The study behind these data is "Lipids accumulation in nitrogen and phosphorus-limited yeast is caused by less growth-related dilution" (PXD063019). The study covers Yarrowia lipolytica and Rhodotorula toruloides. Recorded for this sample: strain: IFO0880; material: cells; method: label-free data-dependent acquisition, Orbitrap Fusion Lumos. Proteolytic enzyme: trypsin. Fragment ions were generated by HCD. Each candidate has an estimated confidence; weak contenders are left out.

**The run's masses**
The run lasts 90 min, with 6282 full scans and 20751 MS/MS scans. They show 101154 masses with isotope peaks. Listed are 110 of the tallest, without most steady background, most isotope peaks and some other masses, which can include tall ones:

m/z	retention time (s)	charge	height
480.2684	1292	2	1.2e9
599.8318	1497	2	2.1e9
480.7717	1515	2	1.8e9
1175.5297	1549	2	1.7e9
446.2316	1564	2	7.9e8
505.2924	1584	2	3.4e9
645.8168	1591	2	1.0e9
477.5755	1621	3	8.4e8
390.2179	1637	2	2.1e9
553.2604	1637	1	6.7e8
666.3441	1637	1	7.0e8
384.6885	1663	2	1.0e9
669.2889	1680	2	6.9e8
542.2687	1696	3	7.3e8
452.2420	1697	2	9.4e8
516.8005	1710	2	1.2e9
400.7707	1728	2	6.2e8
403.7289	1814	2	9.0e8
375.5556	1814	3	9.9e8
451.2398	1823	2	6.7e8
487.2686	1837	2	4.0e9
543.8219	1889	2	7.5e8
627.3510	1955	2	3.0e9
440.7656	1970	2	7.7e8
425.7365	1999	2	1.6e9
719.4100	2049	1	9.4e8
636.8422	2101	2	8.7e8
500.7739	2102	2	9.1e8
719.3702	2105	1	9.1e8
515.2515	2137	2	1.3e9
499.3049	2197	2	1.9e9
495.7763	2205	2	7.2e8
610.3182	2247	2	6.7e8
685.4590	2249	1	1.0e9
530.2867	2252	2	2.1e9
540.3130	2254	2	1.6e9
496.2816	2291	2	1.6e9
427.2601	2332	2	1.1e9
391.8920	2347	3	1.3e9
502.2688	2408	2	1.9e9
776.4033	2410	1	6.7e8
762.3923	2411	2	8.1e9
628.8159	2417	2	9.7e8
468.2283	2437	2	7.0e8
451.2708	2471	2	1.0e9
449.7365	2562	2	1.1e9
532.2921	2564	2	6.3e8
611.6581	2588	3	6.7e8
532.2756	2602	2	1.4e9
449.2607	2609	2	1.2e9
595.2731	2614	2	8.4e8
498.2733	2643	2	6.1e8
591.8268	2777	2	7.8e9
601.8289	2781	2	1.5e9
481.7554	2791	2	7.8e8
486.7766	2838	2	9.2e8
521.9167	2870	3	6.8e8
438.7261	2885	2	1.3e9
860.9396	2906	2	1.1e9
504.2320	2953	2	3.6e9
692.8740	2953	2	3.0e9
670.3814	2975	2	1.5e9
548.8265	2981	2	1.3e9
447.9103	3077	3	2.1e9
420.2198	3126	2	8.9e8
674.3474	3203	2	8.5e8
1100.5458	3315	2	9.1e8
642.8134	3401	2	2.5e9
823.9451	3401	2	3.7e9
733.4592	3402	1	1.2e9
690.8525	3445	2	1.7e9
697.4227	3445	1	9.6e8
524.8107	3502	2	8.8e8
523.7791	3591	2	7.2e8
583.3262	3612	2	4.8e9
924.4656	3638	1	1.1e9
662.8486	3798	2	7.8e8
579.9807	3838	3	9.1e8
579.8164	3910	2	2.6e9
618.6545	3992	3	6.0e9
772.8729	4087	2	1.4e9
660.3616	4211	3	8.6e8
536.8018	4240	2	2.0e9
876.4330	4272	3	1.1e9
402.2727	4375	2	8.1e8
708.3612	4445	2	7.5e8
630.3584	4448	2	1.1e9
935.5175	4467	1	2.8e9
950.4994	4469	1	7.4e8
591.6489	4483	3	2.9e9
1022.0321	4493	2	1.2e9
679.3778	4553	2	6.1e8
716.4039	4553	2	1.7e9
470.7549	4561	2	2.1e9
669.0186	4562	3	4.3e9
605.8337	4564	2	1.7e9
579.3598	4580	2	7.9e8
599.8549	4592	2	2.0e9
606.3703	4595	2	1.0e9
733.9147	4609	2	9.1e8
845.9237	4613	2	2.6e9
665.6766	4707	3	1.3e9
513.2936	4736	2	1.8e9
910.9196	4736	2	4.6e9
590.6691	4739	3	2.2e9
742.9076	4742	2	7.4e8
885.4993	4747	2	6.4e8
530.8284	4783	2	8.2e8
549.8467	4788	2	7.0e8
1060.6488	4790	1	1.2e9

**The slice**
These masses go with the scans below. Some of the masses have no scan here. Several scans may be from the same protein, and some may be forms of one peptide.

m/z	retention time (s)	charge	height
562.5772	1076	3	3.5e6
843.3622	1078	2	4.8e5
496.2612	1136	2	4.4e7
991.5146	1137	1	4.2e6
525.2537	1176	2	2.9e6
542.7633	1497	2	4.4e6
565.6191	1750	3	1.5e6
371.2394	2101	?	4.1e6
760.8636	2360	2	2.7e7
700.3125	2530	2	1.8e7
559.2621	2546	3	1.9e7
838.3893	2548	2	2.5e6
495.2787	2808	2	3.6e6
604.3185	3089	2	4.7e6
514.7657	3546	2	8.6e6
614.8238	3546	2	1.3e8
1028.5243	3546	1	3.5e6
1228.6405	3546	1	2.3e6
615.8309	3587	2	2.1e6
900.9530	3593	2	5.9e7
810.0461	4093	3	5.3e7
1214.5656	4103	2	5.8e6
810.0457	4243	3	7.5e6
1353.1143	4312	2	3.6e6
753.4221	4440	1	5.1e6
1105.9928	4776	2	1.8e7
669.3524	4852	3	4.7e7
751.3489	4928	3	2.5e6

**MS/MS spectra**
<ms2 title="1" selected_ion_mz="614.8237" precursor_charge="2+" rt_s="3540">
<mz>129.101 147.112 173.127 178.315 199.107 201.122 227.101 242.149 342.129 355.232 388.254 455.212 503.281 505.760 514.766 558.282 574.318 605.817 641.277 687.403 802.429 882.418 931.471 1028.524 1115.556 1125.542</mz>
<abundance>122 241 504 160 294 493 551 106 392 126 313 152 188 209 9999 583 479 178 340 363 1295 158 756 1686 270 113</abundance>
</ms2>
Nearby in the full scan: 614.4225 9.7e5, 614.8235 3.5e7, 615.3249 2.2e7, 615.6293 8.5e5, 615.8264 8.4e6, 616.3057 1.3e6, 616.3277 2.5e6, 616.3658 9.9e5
Sequence: LSPEDLADLQK - 99%
Source protein: Calcium-binding protein NCS-1 (Rt10032_c19g6230, A0A511KPB7)
Identified fragments: 147.11 y1 | 388.25 y3 | 503.28 y4 | 574.32 y5 | 687.40 y6 | 802.43 y7 | 931.47 y8 | 1028.52 y9 | 514.77 y9^2 | 1115.56 y10 | 558.28 y10^2 | 201.12 b2 | 129.10 y1-H2O | 505.76 y9-H2O^2 | 173.13 a2 | 605.82 precursor-H2O^2 | 199.11 internal-PE-CO | 227.10 internal-PE | 242.15 internal-LQ | 342.13 internal-PED | 455.21 internal-PEDL | 641.28 internal-PEDLAD

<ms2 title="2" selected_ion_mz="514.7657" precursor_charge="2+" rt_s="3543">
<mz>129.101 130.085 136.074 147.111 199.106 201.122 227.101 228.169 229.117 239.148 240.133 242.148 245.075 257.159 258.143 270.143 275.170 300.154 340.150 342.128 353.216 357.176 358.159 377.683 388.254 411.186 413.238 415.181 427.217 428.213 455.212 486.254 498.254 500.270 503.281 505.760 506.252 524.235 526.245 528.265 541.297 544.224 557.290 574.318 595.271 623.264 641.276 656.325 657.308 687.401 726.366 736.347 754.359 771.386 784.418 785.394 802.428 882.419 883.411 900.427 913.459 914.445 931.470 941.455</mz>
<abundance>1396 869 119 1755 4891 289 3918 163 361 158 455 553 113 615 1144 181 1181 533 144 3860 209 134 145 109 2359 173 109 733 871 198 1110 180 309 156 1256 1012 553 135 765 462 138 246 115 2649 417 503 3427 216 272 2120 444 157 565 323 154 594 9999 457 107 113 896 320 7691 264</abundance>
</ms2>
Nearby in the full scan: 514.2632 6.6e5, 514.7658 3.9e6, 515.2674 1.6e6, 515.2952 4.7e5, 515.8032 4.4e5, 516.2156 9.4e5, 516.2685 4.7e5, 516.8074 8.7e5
Against scan 1, this peptide measures about 200.12 Da lighter. The two peak together, so the shorter may have broken off the longer in the ion source. The peaks in common include scan 1's y1, y3, y4, y5, y6, y7 and y8.
Sequence: PEDLADLQK - 99%
Source protein: Calcium-binding protein NCS-1 (Rt10032_c19g6230, A0A511KPB7)
Identified fragments: 147.11 y1 | 275.17 y2 | 388.25 y3 | 503.28 y4 | 574.32 y5 | 687.40 y6 | 802.43 y7 | 931.47 y8 | 227.10 b2 | 342.13 b3 | 455.21 b4 | 526.25 b5 | 641.28 b6 | 754.36 b7 | 882.42 b8 | 129.10 y1-H2O | 130.09 y1-NH3 | 257.16 y2-H2O | 258.14 y2-NH3 | 486.25 y4-NH3 | 557.29 y5-NH3 | 784.42 y7-H2O | 913.46 y8-H2O | 914.45 y8-NH3 | 623.26 b6-H2O | 736.35 b7-H2O | 199.11 a2 | 427.22 a4 | 498.25 a5 | 726.37 a7 | 505.76 precursor-H2O^2 | 506.25 precursor-NH3^2 | 201.12 internal-DL-CO | 229.12 internal-DL | 242.15 internal-LQ | 245.08 internal-ED | 300.15 internal-DLA | 340.15 internal-EDL-H2O | 357.18 internal-DLQ | 358.16 internal-EDL | 413.24 internal-LADL | 415.18 internal-DLAD | 428.21 internal-ADLQ

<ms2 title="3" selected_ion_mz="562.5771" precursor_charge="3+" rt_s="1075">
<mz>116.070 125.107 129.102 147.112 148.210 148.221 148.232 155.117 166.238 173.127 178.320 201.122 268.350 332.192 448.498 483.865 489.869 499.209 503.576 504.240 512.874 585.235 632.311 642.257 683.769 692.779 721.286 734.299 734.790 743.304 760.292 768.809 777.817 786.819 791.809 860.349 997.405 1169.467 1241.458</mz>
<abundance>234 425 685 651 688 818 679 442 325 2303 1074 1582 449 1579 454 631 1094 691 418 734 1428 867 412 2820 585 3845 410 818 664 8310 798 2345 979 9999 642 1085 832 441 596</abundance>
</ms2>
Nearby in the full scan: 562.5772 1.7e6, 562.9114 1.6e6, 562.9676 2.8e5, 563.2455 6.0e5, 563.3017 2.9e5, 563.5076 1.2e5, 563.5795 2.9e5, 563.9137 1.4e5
Sequence: LSTTNGDHC[+125.0477]QGDGQK - 99%
Source protein: fumarate reductase (NADH) (RHTO0S_11e07008g, A0A061B9B8)
Identified fragments: 147.11 y1 | 332.19 y3 | 504.24 y5 | 860.35 y7 | 997.41 y8 | 499.21 y8^2 | 1169.47 y10 | 585.24 y10^2 | 642.26 y11^2 | 692.78 y12^2 | 743.30 y13^2 | 786.82 y14^2 | 201.12 b2 | 129.10 y1-H2O | 683.77 y12-H2O^2 | 734.30 y13-H2O^2 | 734.79 y13-NH3^2 | 777.82 y14-H2O^2 | 173.13 a2

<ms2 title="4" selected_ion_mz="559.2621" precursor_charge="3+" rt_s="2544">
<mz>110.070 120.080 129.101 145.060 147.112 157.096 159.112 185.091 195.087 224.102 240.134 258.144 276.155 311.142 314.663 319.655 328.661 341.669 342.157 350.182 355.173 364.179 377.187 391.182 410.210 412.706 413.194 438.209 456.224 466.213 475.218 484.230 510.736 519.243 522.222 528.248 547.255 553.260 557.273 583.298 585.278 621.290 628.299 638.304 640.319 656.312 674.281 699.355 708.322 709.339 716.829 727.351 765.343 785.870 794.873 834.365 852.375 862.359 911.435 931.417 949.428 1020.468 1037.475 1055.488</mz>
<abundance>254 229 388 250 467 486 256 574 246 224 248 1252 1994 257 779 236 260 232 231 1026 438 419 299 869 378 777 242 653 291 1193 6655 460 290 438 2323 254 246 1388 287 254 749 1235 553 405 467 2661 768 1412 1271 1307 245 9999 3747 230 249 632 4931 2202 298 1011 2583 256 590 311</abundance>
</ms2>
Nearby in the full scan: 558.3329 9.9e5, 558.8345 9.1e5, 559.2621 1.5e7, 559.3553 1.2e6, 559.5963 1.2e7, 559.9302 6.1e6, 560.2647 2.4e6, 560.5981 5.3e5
Sequence: SGVGHFAAPSGSVMDEK - 99%
Source protein: Cytidine deaminase-like protein (FGENESH: predicted gene_2.450, A0A0K3CA69)
Identified fragments: 147.11 y1 | 276.16 y2 | 391.18 y3 | 522.22 y4 | 621.29 y5 | 708.32 y6 | 765.34 y7 | 852.38 y8 | 949.43 y9 | 475.22 y9^2 | 1020.47 y10 | 510.74 y10^2 | 716.83 y14^2 | 794.87 y16^2 | 145.06 b2 | 438.21 b5 | 585.28 b6 | 656.31 b7 | 328.66 b7^2 | 727.35 b8 | 364.18 b8^2 | 412.71 b9^2 | 911.44 b10 | 456.22 b10^2 | 1055.49 b12 | 528.25 b12^2 | 129.10 y1-H2O | 258.14 y2-H2O | 834.37 y8-H2O | 931.42 y9-H2O | 466.21 y9-H2O^2 | 785.87 y16-H2O^2 | 638.30 b7-H2O | 319.66 b7-H2O^2 | 709.34 b8-H2O | 355.17 b8-H2O^2 | 1037.48 b12-H2O | 519.24 b12-H2O^2 | 699.36 a8 | 553.26 precursor-H2O^3 | 157.10 internal-GV | 185.09 internal-PS | 195.09 internal-GH | 240.13 internal-AAP | 342.16 internal-GHF | 413.19 internal-GHFA | 110.07 immonium H | 120.08 immonium F

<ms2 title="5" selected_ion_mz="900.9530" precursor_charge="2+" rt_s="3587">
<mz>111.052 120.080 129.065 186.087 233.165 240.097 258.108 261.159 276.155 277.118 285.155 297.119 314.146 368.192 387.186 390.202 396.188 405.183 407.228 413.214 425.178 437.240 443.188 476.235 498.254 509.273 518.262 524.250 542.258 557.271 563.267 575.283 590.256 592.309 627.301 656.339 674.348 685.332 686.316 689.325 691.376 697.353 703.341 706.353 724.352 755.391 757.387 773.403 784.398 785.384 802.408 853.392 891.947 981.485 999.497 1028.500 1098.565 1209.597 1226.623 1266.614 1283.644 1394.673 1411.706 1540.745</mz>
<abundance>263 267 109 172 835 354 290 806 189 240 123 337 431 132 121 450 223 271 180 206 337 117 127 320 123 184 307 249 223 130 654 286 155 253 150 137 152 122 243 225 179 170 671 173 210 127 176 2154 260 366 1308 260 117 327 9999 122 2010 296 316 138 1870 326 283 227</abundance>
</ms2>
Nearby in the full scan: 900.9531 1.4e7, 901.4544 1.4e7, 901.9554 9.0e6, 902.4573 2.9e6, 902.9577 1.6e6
Sequence: LFEQGQVPEPLSAEEK - 99%
Source protein: Cytidine deaminase-like protein (FGENESH: predicted gene_2.450, A0A0K3CA69)
Identified fragments: 276.16 y2 | 476.24 y4 | 563.27 y5 | 773.40 y7 | 999.50 y9 | 1098.57 y10 | 1226.62 y11 | 1283.64 y12 | 1411.71 y13 | 706.35 y13^2 | 1540.75 y14 | 261.16 b2 | 390.20 b3 | 518.26 b4 | 575.28 b5 | 703.34 b6 | 802.41 b7 | 1028.50 b9 | 387.19 y3-H2O | 755.39 y7-H2O | 981.49 y9-H2O | 1209.60 y11-NH3 | 1266.61 y12-NH3 | 1394.67 y13-NH3 | 697.35 y13-H2O^2 | 557.27 b5-H2O | 685.33 b6-H2O | 686.32 b6-NH3 | 784.40 b7-H2O | 785.38 b7-NH3 | 233.17 a2 | 891.95 precursor-H2O^2 | 186.09 internal-QG | 240.10 internal-EQ-H2O | 258.11 internal-EQ | 277.12 internal-FE | 285.16 internal-GQV | 314.15 internal-QGQ | 413.21 internal-QGQV | 437.24 internal-PEPL | 443.19 internal-EQGQ | 498.25 internal-PLSAE | 627.30 internal-PLSAEE | 120.08 immonium F

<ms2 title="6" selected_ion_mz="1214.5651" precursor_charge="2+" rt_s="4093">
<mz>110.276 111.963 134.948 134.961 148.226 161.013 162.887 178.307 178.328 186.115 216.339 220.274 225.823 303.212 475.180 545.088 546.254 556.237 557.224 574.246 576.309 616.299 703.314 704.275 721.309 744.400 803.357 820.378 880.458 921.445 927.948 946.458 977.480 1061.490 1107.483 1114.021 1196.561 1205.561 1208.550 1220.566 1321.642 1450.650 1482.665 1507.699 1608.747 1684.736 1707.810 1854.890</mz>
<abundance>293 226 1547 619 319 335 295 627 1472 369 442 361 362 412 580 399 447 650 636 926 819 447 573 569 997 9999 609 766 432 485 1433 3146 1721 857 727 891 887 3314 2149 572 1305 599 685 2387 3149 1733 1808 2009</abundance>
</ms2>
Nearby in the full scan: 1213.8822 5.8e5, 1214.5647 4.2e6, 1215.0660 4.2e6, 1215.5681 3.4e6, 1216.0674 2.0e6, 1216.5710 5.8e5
Sequence: SNGTDVFVTGEIFDSDPAGSERK - 99%
Source protein: Cytidine deaminase-like protein (FGENESH: predicted gene_2.450, A0A0K3CA69)
Identified fragments: 303.21 y2 | 576.31 y5 | 744.40 y7 | 946.46 y9 | 1061.49 y10 | 1208.55 y11 | 1321.64 y12 | 1507.70 y14 | 1608.75 y15 | 1707.81 y16 | 1854.89 y17 | 927.95 y17^2 | 977.48 y18^2 | 1114.02 y21^2 | 475.18 b5 | 574.25 b6 | 721.31 b7 | 820.38 b8 | 921.45 b9 | 1107.48 b11 | 1220.57 b12 | 1482.67 b14 | 1684.74 b16 | 556.24 b6-H2O | 557.22 b6-NH3 | 703.31 b7-H2O | 704.28 b7-NH3 | 803.36 b8-NH3 | 546.25 a6 | 1205.56 precursor-H2O^2

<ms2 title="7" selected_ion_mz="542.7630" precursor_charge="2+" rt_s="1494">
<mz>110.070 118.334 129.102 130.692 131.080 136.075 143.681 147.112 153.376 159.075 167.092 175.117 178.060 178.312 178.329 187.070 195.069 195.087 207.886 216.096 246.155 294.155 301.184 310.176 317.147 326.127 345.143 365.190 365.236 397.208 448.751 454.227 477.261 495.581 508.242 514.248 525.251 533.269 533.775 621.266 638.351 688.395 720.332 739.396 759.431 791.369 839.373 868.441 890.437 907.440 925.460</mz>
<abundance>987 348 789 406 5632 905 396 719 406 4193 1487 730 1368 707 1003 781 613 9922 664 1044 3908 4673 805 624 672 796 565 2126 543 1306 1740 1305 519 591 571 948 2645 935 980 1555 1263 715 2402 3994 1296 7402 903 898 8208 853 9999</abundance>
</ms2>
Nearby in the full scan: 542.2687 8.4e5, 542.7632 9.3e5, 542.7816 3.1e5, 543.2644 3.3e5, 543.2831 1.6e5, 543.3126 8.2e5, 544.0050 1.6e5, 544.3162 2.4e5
Sequence: GHVAVEMDAR - 99%
Source protein: Proteophosphoglycan 5 (FGENESH: predicted gene_13.129, A0A0K3CN85)
Identified fragments: 175.12 y1 | 246.16 y2 | 621.27 y5 | 720.33 y6 | 791.37 y7 | 890.44 y8 | 514.25 y9^2 | 195.09 b2 | 294.16 b3 | 365.19 b4 | 839.37 b8 | 167.09 a2 | 187.07 internal-DA | 110.07 immonium H
Probably mixed in: SAGETIQSYK [z=2] - 147.11 y1 | 159.08 b2 | 216.10 b3 | 310.18 y2 | 397.21 y3 | 638.35 y5 | 739.40 y6 | 868.44 y7 | 925.46 y8

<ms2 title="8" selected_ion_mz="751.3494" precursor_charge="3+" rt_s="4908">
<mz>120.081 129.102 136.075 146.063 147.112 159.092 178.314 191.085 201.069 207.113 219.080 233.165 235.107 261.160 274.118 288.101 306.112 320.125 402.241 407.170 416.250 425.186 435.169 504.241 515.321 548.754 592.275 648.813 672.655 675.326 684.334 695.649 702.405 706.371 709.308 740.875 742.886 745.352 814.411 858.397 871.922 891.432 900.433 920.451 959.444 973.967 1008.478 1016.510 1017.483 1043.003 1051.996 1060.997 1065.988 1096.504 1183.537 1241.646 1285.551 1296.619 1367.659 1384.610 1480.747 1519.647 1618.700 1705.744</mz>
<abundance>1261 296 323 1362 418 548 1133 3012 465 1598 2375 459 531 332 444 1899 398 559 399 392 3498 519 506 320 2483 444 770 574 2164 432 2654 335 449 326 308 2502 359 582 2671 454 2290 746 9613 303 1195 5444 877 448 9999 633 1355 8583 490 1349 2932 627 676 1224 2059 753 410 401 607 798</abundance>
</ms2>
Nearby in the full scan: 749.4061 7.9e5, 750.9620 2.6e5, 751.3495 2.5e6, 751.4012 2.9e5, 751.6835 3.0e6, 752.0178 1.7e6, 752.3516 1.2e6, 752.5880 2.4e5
Sequence: MSSFGDFIALSHTC[+125.0477]DVPTAK - 99%
Source protein: Cytidine deaminase-like protein (FGENESH: predicted gene_2.450, A0A0K3CA69)
Identified fragments: 147.11 y1 | 416.25 y4 | 515.32 y5 | 858.40 y7 | 959.44 y8 | 1096.50 y9 | 548.75 y9^2 | 1183.54 y10 | 592.28 y10^2 | 1296.62 y11 | 648.81 y11^2 | 1367.66 y12 | 684.33 y12^2 | 1480.75 y13 | 740.88 y13^2 | 814.41 y14^2 | 871.92 y15^2 | 900.43 y16^2 | 973.97 y17^2 | 1017.48 y18^2 | 1061.00 y19^2 | 219.08 b2 | 306.11 b3 | 129.10 y1-H2O | 675.33 y12-H2O^2 | 891.43 y16-H2O^2 | 1008.48 y18-H2O^2 | 1052.00 y19-H2O^2 | 201.07 b2-H2O | 288.10 b3-H2O | 435.17 b4-H2O | 191.09 a2 | 745.35 precursor-H2O^3 | 207.11 internal-SF-CO | 233.17 internal-FI-CO | 235.11 internal-SF | 261.16 internal-FI | 320.13 internal-FGD | 120.08 immonium F

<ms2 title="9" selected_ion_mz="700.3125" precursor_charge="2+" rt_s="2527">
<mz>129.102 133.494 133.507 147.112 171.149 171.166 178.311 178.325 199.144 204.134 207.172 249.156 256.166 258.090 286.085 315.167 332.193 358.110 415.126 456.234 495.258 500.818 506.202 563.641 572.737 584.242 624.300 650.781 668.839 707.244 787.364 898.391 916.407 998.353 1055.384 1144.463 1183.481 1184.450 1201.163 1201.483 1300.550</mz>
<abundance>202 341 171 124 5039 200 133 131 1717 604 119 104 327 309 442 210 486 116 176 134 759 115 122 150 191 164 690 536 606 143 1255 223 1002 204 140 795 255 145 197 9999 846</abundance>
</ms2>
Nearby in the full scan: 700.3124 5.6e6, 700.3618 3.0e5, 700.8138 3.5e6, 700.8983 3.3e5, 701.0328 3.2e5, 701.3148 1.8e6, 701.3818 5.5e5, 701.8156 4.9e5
Sequence: VVGC[+125.0477]EYEYQGK - 99%
Source protein: fumarate reductase (NADH) (RHTO0S_11e07008g, A0A061B9B8)
Identified fragments: 147.11 y1 | 204.13 y2 | 332.19 y3 | 495.26 y4 | 624.30 y5 | 787.36 y6 | 916.41 y7 | 1144.46 y8 | 572.74 y8^2 | 1201.48 y9 | 1300.55 y10 | 650.78 y10^2 | 199.14 b2 | 256.17 b3 | 129.10 y1-H2O | 315.17 y3-NH3 | 898.39 y7-H2O | 1183.48 y9-H2O | 1184.45 y9-NH3 | 171.15 a2 | 258.09 internal-GC[+125.0477]-CO | 286.09 internal-GC[+125.0477] | 358.11 internal-C[+125.0477]E | 415.13 internal-GC[+125.0477]E

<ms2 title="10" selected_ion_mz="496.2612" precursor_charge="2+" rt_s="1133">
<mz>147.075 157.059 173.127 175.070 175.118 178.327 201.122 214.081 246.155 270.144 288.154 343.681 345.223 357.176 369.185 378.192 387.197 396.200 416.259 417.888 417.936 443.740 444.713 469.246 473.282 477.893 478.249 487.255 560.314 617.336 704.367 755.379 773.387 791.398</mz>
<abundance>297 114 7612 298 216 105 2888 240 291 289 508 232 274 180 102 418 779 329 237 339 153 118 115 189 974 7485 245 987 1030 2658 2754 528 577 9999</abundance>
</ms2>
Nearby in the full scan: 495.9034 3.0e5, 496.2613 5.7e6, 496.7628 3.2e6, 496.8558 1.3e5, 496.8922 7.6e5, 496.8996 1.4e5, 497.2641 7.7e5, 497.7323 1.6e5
Sequence: SLSSGSGAVAR - 99%
Source protein: fumarate reductase (NADH) (RHTO0S_11e07008g, A0A061B9B8)
Identified fragments: 175.12 y1 | 246.16 y2 | 345.22 y3 | 416.26 y4 | 473.28 y5 | 560.31 y6 | 617.34 y7 | 704.37 y8 | 791.40 y9 | 396.20 y9^2 | 201.12 b2 | 288.15 b3 | 343.68 y8-H2O^2 | 773.39 y9-H2O | 387.20 y9-H2O^2 | 443.74 y10-H2O^2 | 270.14 b3-H2O | 357.18 b4-H2O | 173.13 a2 | 487.26 precursor-H2O^2 | 147.08 internal-SS-CO | 157.06 internal-SS-H2O | 175.07 internal-SS

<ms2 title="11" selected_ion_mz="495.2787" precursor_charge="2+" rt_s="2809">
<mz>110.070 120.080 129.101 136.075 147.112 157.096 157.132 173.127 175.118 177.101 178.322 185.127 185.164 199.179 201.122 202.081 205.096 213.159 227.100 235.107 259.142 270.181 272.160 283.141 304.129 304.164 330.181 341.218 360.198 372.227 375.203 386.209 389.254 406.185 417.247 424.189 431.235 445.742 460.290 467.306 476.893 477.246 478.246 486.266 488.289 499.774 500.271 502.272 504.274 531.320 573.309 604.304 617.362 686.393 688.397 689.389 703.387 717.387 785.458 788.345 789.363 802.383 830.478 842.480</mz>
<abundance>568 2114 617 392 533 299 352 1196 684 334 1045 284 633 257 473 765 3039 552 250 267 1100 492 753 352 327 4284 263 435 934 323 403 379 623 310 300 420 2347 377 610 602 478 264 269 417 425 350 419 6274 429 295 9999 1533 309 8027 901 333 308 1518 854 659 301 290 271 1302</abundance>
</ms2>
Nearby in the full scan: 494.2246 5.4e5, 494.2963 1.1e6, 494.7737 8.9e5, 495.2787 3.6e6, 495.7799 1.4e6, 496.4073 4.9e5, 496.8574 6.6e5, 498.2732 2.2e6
Sequence: FGVLAAAANR - 99%
Source protein: Condensin complex subunit 2 (FGENESH: predicted gene_15.215, A0A0K3CQ07)
Identified fragments: 175.12 y1 | 360.20 y3 | 431.24 y4 | 502.27 y5 | 573.31 y6 | 686.39 y7 | 785.46 y8 | 842.48 y9 | 205.10 b2 | 304.16 b3 | 417.25 b4 | 488.29 b5 | 177.10 a2 | 389.25 a4 | 460.29 a5 | 129.10 internal-GV-CO | 157.10 internal-GV | 157.13 internal-LA-CO | 185.13 internal-LA | 185.16 internal-VL-CO | 213.16 internal-VL | 270.18 internal-GVL | 341.22 internal-GVLA | 120.08 immonium F

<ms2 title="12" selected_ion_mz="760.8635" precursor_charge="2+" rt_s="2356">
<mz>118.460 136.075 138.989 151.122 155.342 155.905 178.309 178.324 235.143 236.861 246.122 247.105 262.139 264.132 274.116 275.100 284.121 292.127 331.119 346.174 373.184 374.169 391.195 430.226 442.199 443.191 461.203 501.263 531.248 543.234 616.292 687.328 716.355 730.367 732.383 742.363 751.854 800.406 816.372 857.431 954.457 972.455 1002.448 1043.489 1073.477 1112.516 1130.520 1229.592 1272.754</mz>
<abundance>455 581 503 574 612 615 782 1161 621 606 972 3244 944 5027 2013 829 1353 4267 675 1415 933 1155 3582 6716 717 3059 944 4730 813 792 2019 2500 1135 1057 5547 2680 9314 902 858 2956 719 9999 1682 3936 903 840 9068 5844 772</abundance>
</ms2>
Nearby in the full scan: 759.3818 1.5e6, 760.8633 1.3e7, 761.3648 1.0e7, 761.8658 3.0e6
Sequence: QYVSADGLADAPADK - 99%
Source protein: Cytidine deaminase-like protein (FGENESH: predicted gene_2.450, A0A0K3CA69)
Identified fragments: 262.14 y2 | 430.23 y4 | 501.26 y5 | 616.29 y6 | 687.33 y7 | 800.41 y8 | 857.43 y9 | 972.46 y10 | 1043.49 y11 | 1130.52 y12 | 1229.59 y13 | 292.13 b2 | 391.20 b3 | 1112.52 y12-H2O | 274.12 b2-H2O | 275.10 b2-NH3 | 373.18 b3-H2O | 374.17 b3-NH3 | 461.20 b4-NH3 | 531.25 b5-H2O | 1002.45 b10-H2O | 1073.48 b11-H2O | 264.13 a2 | 751.85 precursor-H2O^2 | 284.12 internal-DAP | 136.08 immonium Y

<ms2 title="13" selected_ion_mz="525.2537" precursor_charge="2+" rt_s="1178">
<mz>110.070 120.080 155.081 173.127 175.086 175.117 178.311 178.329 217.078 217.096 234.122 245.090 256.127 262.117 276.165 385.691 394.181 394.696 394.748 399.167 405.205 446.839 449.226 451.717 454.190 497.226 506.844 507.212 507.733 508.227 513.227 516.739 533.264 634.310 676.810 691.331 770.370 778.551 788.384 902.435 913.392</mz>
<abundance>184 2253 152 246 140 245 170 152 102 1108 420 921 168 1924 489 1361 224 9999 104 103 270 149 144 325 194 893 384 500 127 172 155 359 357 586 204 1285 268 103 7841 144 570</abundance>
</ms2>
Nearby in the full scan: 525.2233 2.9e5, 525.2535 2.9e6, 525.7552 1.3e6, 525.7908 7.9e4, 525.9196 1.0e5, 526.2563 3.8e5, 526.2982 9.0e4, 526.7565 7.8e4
Sequence: FNPGTQETR - 99%
Source protein: Cytidine deaminase-like protein (FGENESH: predicted gene_2.450, A0A0K3CA69)
Identified fragments: 175.12 y1 | 276.17 y2 | 405.21 y3 | 533.26 y4 | 634.31 y5 | 691.33 y6 | 788.38 y7 | 394.70 y7^2 | 451.72 y8^2 | 262.12 b2 | 770.37 y7-H2O | 385.69 y7-H2O^2 | 245.09 b2-NH3 | 399.17 b4-NH3 | 234.12 a2 | 516.74 precursor-NH3^2 | 155.08 internal-PG | 256.13 internal-PGT | 513.23 internal-PGTQE | 120.08 immonium F

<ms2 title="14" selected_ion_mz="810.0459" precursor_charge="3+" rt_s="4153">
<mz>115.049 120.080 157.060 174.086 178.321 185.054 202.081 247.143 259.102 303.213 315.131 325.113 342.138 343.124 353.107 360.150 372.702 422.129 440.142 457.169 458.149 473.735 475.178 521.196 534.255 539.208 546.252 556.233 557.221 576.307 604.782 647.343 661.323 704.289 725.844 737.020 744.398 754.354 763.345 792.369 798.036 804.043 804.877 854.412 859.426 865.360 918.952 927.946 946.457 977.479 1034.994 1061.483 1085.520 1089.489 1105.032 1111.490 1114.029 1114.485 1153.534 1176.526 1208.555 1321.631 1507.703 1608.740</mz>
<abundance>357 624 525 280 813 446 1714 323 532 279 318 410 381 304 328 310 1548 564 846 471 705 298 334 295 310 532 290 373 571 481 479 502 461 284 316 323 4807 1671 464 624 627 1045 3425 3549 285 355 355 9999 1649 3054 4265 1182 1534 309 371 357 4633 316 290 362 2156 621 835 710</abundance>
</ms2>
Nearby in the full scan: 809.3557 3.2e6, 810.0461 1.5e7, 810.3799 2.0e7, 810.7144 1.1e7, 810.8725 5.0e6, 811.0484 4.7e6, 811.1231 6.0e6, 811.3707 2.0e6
The same neutral mass as scan 6, at another charge. The peaks in common include scan 6's y10, y11, y12, y14, y15, y17^2, y18^2 and y21^2.
Sequence: SNGTDVFVTGEIFDSDPAGSERK - 99%
Source protein: Cytidine deaminase-like protein (FGENESH: predicted gene_2.450, A0A0K3CA69)
Identified fragments: 303.21 y2 | 576.31 y5 | 647.34 y6 | 744.40 y7 | 372.70 y7^2 | 859.43 y8 | 946.46 y9 | 473.74 y9^2 | 1061.48 y10 | 1208.56 y11 | 604.78 y11^2 | 1321.63 y12 | 661.32 y12^2 | 725.84 y13^2 | 1507.70 y14 | 754.35 y14^2 | 1608.74 y15 | 804.88 y15^2 | 854.41 y16^2 | 927.95 y17^2 | 977.48 y18^2 | 1034.99 y19^2 | 1085.52 y20^2 | 1114.03 y21^2 | 202.08 b2 | 259.10 b3 | 360.15 b4 | 475.18 b5 | 1105.03 y21-H2O^2 | 185.05 b2-NH3 | 342.14 b4-H2O | 343.12 b4-NH3 | 457.17 b5-H2O | 458.15 b5-NH3 | 556.23 b6-H2O | 557.22 b6-NH3 | 704.29 b7-NH3 | 1089.49 b11-H2O | 174.09 a2 | 804.04 precursor-H2O^3 | 247.14 internal-VF | 120.08 immonium F

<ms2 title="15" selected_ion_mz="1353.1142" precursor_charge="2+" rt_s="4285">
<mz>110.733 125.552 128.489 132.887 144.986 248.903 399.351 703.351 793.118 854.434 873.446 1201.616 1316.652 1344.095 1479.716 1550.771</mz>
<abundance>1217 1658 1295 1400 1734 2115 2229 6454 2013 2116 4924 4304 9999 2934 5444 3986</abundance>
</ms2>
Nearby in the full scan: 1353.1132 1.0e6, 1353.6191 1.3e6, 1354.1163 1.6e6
Sequence: YTQSNSVC[+125.0477]FAYN[+0.9840]GGTIGLGAGQQSR - 90%
Source protein: Cytidine deaminase-like protein (FGENESH: predicted gene_2.450, A0A0K3CA69)
Identified fragments: 703.35 y7 | 873.45 y9 | 1201.62 y13 | 1316.65 y14 | 1479.72 y15 | 1550.77 y16 | 1344.10 precursor-H2O^2

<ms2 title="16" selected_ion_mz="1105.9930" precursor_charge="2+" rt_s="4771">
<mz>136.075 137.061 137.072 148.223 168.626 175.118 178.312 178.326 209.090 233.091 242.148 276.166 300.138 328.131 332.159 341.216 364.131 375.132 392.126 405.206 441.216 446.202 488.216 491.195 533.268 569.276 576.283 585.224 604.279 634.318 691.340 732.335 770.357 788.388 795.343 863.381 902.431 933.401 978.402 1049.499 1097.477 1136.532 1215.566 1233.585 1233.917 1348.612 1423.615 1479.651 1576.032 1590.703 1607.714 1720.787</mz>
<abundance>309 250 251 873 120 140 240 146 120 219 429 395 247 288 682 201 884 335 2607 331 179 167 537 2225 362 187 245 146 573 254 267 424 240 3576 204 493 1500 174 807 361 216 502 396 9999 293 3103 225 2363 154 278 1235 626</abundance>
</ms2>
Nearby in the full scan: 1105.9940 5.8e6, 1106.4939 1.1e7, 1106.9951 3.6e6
Compared with scan 13, this peptide measures about 1161.48 Da heavier. Recurring here: that scan's y1, y2, y3, y4, y5, y6 and y7. Shifted by that mass: that scan's b2 to 1423.62 (b11 here).
Sequence: YC[+125.0477]VLQMDPSFNPGTQETR - 99%
Source protein: Cytidine deaminase-like protein (FGENESH: predicted gene_2.450, A0A0K3CA69)
Identified fragments: 175.12 y1 | 276.17 y2 | 405.21 y3 | 533.27 y4 | 634.32 y5 | 691.34 y6 | 788.39 y7 | 902.43 y8 | 1049.50 y9 | 1136.53 y10 | 1233.59 y11 | 1348.61 y12 | 1479.65 y13 | 1607.71 y14 | 1720.79 y15 | 392.13 b2 | 491.20 b3 | 604.28 b4 | 732.34 b5 | 863.38 b6 | 978.40 b7 | 1423.62 b11 | 1215.57 y11-H2O | 1590.70 y14-NH3 | 795.34 y14-H2O^2 | 364.13 a2 | 576.28 a4 | 1097.48 precursor-NH3^2 | 242.15 internal-LQ | 300.14 internal-C[+125.0477]V-CO | 328.13 internal-C[+125.0477]V | 332.16 internal-PSF | 341.22 internal-VLQ | 375.13 internal-QMD | 441.22 internal-C[+125.0477]VL | 446.20 internal-PSFN | 488.22 internal-LQMD | 569.28 internal-C[+125.0477]VLQ | 136.08 immonium Y

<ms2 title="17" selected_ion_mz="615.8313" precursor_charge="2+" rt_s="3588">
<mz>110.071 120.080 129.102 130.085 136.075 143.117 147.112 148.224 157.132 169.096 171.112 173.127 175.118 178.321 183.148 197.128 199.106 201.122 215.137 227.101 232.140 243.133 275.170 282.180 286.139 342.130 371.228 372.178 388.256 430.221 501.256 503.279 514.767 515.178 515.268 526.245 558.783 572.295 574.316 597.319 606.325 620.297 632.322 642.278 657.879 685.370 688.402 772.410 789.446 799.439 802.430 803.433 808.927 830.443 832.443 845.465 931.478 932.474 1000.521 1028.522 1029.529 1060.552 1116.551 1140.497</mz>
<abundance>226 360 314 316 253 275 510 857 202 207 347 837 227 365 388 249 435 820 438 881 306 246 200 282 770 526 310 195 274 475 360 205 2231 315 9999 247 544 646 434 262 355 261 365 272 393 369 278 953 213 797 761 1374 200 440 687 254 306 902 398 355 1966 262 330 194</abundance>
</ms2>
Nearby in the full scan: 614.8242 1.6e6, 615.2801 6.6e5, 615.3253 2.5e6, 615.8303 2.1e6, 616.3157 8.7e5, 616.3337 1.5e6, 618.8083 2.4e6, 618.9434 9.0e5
Sequence: LSPEDLADLQK with an M+2 precursor - 90%
Source protein: Calcium-binding protein NCS-1 (Rt10032_c19g6230, A0A511KPB7)
Identified fragments: 147.11 y1 | 275.17 y2 | 388.26 y3 | 503.28 y4 | 574.32 y5 | 802.43 y7 | 931.48 y8 | 1028.52 y9 | 514.77 y9^2 | 201.12 b2 | 129.10 y1-H2O | 130.09 y1-NH3 | 371.23 y3-NH3 | 173.13 a2 | 515.27 y9^2 M+1 | 803.43 y7 M+1 | 932.47 y8 M+1 | 1029.53 y9 M+1

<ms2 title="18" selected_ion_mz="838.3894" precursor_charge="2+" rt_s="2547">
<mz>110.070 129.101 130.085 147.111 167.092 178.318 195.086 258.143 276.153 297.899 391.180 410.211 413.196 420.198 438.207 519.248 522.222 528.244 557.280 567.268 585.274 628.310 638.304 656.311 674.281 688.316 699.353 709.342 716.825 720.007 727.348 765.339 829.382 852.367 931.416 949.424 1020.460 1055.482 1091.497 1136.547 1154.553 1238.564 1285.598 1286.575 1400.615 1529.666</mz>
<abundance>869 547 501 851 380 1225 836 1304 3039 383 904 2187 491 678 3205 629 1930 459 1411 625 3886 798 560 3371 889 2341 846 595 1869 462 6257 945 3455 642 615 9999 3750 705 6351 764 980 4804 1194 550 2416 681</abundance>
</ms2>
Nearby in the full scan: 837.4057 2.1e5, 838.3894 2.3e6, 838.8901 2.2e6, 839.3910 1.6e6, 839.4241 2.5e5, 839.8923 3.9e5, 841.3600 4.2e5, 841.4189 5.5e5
The same neutral mass as scan 4, at another charge and at about the same time. The peaks in common include that scan's y2, y3, y4, y7, y8, y9, y10 and y14^2.
Sequence: SGVGHFAAPSGSVMDEK - 99%
Source protein: Cytidine deaminase-like protein (FGENESH: predicted gene_2.450, A0A0K3CA69)
Identified fragments: 147.11 y1 | 276.15 y2 | 391.18 y3 | 522.22 y4 | 765.34 y7 | 852.37 y8 | 949.42 y9 | 1020.46 y10 | 1091.50 y11 | 1238.56 y12 | 688.32 y13^2 | 716.83 y14^2 | 438.21 b5 | 585.27 b6 | 656.31 b7 | 727.35 b8 | 1055.48 b12 | 528.24 b12^2 | 1154.55 b13 | 1285.60 b14 | 1400.62 b15 | 1529.67 b16 | 129.10 y1-H2O | 130.09 y1-NH3 | 258.14 y2-H2O | 931.42 y9-H2O | 420.20 b5-H2O | 567.27 b6-H2O | 638.30 b7-H2O | 709.34 b8-H2O | 1136.55 b13-H2O | 410.21 a5 | 557.28 a6 | 699.35 a8 | 829.38 precursor-H2O^2 | 167.09 internal-GH-CO | 195.09 internal-GH | 110.07 immonium H

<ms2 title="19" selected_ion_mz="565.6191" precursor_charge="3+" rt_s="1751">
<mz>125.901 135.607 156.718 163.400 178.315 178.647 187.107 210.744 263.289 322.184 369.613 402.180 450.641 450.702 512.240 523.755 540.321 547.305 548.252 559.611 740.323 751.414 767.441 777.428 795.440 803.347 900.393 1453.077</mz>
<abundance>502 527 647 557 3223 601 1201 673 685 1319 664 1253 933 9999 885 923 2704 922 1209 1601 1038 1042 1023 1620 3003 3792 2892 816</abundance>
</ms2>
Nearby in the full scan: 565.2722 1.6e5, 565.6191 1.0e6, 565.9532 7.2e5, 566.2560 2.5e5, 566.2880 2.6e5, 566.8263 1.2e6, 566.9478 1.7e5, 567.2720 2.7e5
Sequence: QRGVVPGTPPDGEETR - 60%
Source protein: LIM domain-containing protein (FGENESH: predicted gene_18.34, A0A0K3CS04), if the peptide is right
Identified fragments: 803.35 y7 | 402.18 y7^2 | 900.39 y8 | 450.70 y8^2 | 540.32 b5 | 795.44 b8 | 777.43 b8-H2O | 767.44 a8 | 559.61 precursor-H2O^3

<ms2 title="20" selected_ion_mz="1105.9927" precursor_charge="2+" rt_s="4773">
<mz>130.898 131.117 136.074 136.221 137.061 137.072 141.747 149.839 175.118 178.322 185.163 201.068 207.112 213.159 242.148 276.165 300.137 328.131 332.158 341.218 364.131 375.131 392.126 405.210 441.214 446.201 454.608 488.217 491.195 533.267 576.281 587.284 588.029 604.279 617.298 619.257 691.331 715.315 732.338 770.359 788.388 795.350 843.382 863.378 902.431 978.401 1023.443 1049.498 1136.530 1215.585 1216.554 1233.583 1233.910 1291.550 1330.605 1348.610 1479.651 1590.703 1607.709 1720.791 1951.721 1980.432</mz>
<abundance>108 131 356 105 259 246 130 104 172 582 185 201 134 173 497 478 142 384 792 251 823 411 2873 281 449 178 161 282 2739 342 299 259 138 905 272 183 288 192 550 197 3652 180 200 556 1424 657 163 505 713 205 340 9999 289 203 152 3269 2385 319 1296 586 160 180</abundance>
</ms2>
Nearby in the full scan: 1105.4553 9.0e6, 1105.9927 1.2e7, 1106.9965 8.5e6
Same precursor as scan 16 and at about the same time. Shared peaks include scan 16's y8, y9, y10, y11, y12, y13, y14 and y15.
Sequence: YC[+125.0477]VLQMDPSFNPGTQETR - 99%
Source protein: Cytidine deaminase-like protein (FGENESH: predicted gene_2.450, A0A0K3CA69)
Identified fragments: 175.12 y1 | 276.17 y2 | 405.21 y3 | 533.27 y4 | 691.33 y6 | 788.39 y7 | 902.43 y8 | 1049.50 y9 | 1136.53 y10 | 1233.58 y11 | 617.30 y11^2 | 1348.61 y12 | 1479.65 y13 | 1607.71 y14 | 1720.79 y15 | 392.13 b2 | 491.20 b3 | 604.28 b4 | 732.34 b5 | 863.38 b6 | 978.40 b7 | 1216.55 y11-NH3 | 1330.61 y12-H2O | 795.35 y14-H2O^2 | 715.32 b5-NH3 | 1291.55 b10-H2O | 364.13 a2 | 576.28 a4 | 185.16 internal-VL-CO | 213.16 internal-VL | 242.15 internal-LQ | 300.14 internal-C[+125.0477]V-CO | 328.13 internal-C[+125.0477]V | 332.16 internal-PSF | 341.22 internal-VLQ | 375.13 internal-QMD | 441.21 internal-C[+125.0477]VL | 446.20 internal-PSFN | 488.22 internal-LQMD | 136.07 immonium Y

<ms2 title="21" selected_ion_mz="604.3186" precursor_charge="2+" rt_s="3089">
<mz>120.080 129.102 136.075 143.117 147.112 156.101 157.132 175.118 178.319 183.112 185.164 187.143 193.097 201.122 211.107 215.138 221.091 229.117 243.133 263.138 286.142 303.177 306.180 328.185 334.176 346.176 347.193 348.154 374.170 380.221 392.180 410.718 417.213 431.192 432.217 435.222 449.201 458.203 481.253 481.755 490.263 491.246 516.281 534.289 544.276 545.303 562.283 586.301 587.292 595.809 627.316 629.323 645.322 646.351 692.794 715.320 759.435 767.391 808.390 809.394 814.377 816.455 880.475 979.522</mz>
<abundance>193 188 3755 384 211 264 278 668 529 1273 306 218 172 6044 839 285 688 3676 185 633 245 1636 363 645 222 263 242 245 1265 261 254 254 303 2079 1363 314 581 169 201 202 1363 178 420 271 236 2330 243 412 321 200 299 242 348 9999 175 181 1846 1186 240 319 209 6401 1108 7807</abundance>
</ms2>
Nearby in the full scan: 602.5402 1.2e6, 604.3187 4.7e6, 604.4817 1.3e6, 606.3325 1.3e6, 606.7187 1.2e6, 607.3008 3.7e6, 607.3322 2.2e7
Sequence: Q[+0.9840]VYGITLEQR - 99%
Source protein: Cytidine deaminase-like protein (FGENESH: predicted gene_2.450, A0A0K3CA69)
Identified fragments: 175.12 y1 | 303.18 y2 | 432.22 y3 | 545.30 y4 | 646.35 y5 | 759.44 y6 | 380.22 y6^2 | 816.46 y7 | 979.52 y8 | 490.26 y8^2 | 229.12 b2 | 392.18 b3 | 449.20 b4 | 562.28 b5 | 629.32 y5-NH3 | 481.25 y8-H2O^2 | 211.11 b2-H2O | 374.17 b3-H2O | 431.19 b4-H2O | 544.28 b5-H2O | 645.32 b6-H2O | 201.12 a2 | 534.29 a5 | 595.81 precursor-NH3^2 | 187.14 internal-IT-CO | 193.10 internal-YG-CO | 215.14 internal-IT | 221.09 internal-YG | 243.13 internal-LE | 263.14 internal-VY | 334.18 internal-YGI | 435.22 internal-YGIT | 136.08 immonium Y | 481.76 y8-H2O^2 M+1

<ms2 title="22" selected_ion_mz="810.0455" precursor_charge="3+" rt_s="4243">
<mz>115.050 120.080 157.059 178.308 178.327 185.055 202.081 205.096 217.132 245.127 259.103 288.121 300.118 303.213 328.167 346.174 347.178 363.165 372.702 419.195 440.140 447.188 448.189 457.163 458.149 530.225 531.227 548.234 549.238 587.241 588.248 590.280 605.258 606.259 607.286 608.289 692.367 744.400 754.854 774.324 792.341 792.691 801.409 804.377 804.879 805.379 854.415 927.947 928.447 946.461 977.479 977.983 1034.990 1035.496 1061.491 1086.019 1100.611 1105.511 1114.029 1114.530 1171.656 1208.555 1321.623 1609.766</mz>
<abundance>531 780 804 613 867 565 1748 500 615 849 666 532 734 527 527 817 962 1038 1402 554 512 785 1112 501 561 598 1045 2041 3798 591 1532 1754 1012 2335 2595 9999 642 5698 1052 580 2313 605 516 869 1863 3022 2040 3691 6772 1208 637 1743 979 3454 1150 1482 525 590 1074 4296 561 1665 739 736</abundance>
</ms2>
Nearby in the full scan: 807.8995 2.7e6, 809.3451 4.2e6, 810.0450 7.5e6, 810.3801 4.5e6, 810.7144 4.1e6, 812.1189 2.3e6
The same neutral mass as scan 6, at another charge, but 3 min later. The peaks in common include scan 6's y7, y9, y10, y11, y12, y17^2, y18^2 and y21^2.
Sequence: SNGTDVFVTGEIFDSDPAGSERK - 99%
Source protein: Cytidine deaminase-like protein (FGENESH: predicted gene_2.450, A0A0K3CA69)
Identified fragments: 303.21 y2 | 744.40 y7 | 372.70 y7^2 | 946.46 y9 | 1061.49 y10 | 1208.56 y11 | 1321.62 y12 | 804.88 y15^2 | 854.42 y16^2 | 927.95 y17^2 | 977.48 y18^2 | 1034.99 y19^2 | 1114.03 y21^2 | 202.08 b2 | 259.10 b3 | 928.45 y9-H2O | 1105.51 y21-NH3^2 | 185.06 b2-NH3 | 457.16 b5-H2O | 458.15 b5-NH3 | 804.38 precursor-NH3^3 | 288.12 internal-TGE | 300.12 internal-SDP | 120.08 immonium F | 805.38 y15^2 M+1

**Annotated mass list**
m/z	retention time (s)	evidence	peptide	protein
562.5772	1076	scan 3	LSTTNGDHC[+125.0477]QGDGQK	fumarate reductase (NADH) (A0A061B9B8)
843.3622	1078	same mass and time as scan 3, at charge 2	LSTTNGDHC[+125.0477]QGDGQK	fumarate reductase (NADH) (A0A061B9B8)
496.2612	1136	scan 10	SLSSGSGAVAR	fumarate reductase (NADH) (A0A061B9B8)
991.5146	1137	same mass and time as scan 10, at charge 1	SLSSGSGAVAR	fumarate reductase (NADH) (A0A061B9B8)
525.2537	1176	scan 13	FNPGTQETR	Cytidine deaminase-like protein (A0A0K3CA69)
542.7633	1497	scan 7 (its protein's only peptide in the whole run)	GHVAVEMDAR	Proteophosphoglycan 5 (A0A0K3CN85) (rests on one peptide)
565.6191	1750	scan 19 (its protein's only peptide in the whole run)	QRGVVPGTPPDGEETR (uncertain)	LIM domain-containing protein (A0A0K3CS04), if the peptide is right (rests on one peptide)
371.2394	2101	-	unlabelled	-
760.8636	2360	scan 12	QYVSADGLADAPADK	Cytidine deaminase-like protein (A0A0K3CA69)
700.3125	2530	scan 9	VVGC[+125.0477]EYEYQGK	fumarate reductase (NADH) (A0A061B9B8)
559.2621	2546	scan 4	SGVGHFAAPSGSVMDEK	Cytidine deaminase-like protein (A0A0K3CA69)
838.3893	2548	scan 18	SGVGHFAAPSGSVMDEK	Cytidine deaminase-like protein (A0A0K3CA69)
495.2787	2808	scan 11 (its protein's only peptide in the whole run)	FGVLAAAANR	Condensin complex subunit 2 (A0A0K3CQ07) (rests on one peptide)
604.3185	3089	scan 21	Q[+0.9840]VYGITLEQR	Cytidine deaminase-like protein (A0A0K3CA69)
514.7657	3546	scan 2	PEDLADLQK	Calcium-binding protein NCS-1 (A0A511KPB7)
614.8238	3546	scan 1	LSPEDLADLQK	Calcium-binding protein NCS-1 (A0A511KPB7)
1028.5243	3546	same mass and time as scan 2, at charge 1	PEDLADLQK	Calcium-binding protein NCS-1 (A0A511KPB7)
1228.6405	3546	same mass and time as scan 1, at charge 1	LSPEDLADLQK	Calcium-binding protein NCS-1 (A0A511KPB7)
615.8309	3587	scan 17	LSPEDLADLQK with an M+2 precursor	Calcium-binding protein NCS-1 (A0A511KPB7)
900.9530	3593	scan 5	LFEQGQVPEPLSAEEK	Cytidine deaminase-like protein (A0A0K3CA69)
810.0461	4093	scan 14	SNGTDVFVTGEIFDSDPAGSERK	Cytidine deaminase-like protein (A0A0K3CA69)
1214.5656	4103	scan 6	SNGTDVFVTGEIFDSDPAGSERK	Cytidine deaminase-like protein (A0A0K3CA69)
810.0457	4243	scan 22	SNGTDVFVTGEIFDSDPAGSERK	Cytidine deaminase-like protein (A0A0K3CA69)
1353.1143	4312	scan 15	YTQSNSVC[+125.0477]FAYN[+0.9840]GGTIGLGAGQQSR	Cytidine deaminase-like protein (A0A0K3CA69)
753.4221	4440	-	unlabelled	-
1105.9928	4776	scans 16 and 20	YC[+125.0477]VLQMDPSFNPGTQETR	Cytidine deaminase-like protein (A0A0K3CA69)
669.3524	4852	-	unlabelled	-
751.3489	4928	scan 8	MSSFGDFIALSHTC[+125.0477]DVPTAK	Cytidine deaminase-like protein (A0A0K3CA69)

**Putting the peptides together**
- Scans 1, 2 and 17: 2 peptides of Calcium-binding protein NCS-1 (Rt10032_c19g6230, A0A511KPB7). These scans cover residues 27-37 of its 209 residues.
- Scans 3, 9 and 10: 3 peptides of fumarate reductase (NADH) (RHTO0S_11e07008g, A0A061B9B8). These scans cover residues 171-181, 216-230 and 465-475 of its 633 residues.
- Scans 4, 5, 6, 8, 12, 13, 14, 15, 16, 18, 20, 21 and 22: 9 peptides of Cytidine deaminase-like protein (FGENESH: predicted gene_2.450, A0A0K3CA69). These scans cover residues 198-212, 332-351, 382-409, 447-471, 508-530, 535-550 and 581-597 of its 619 residues.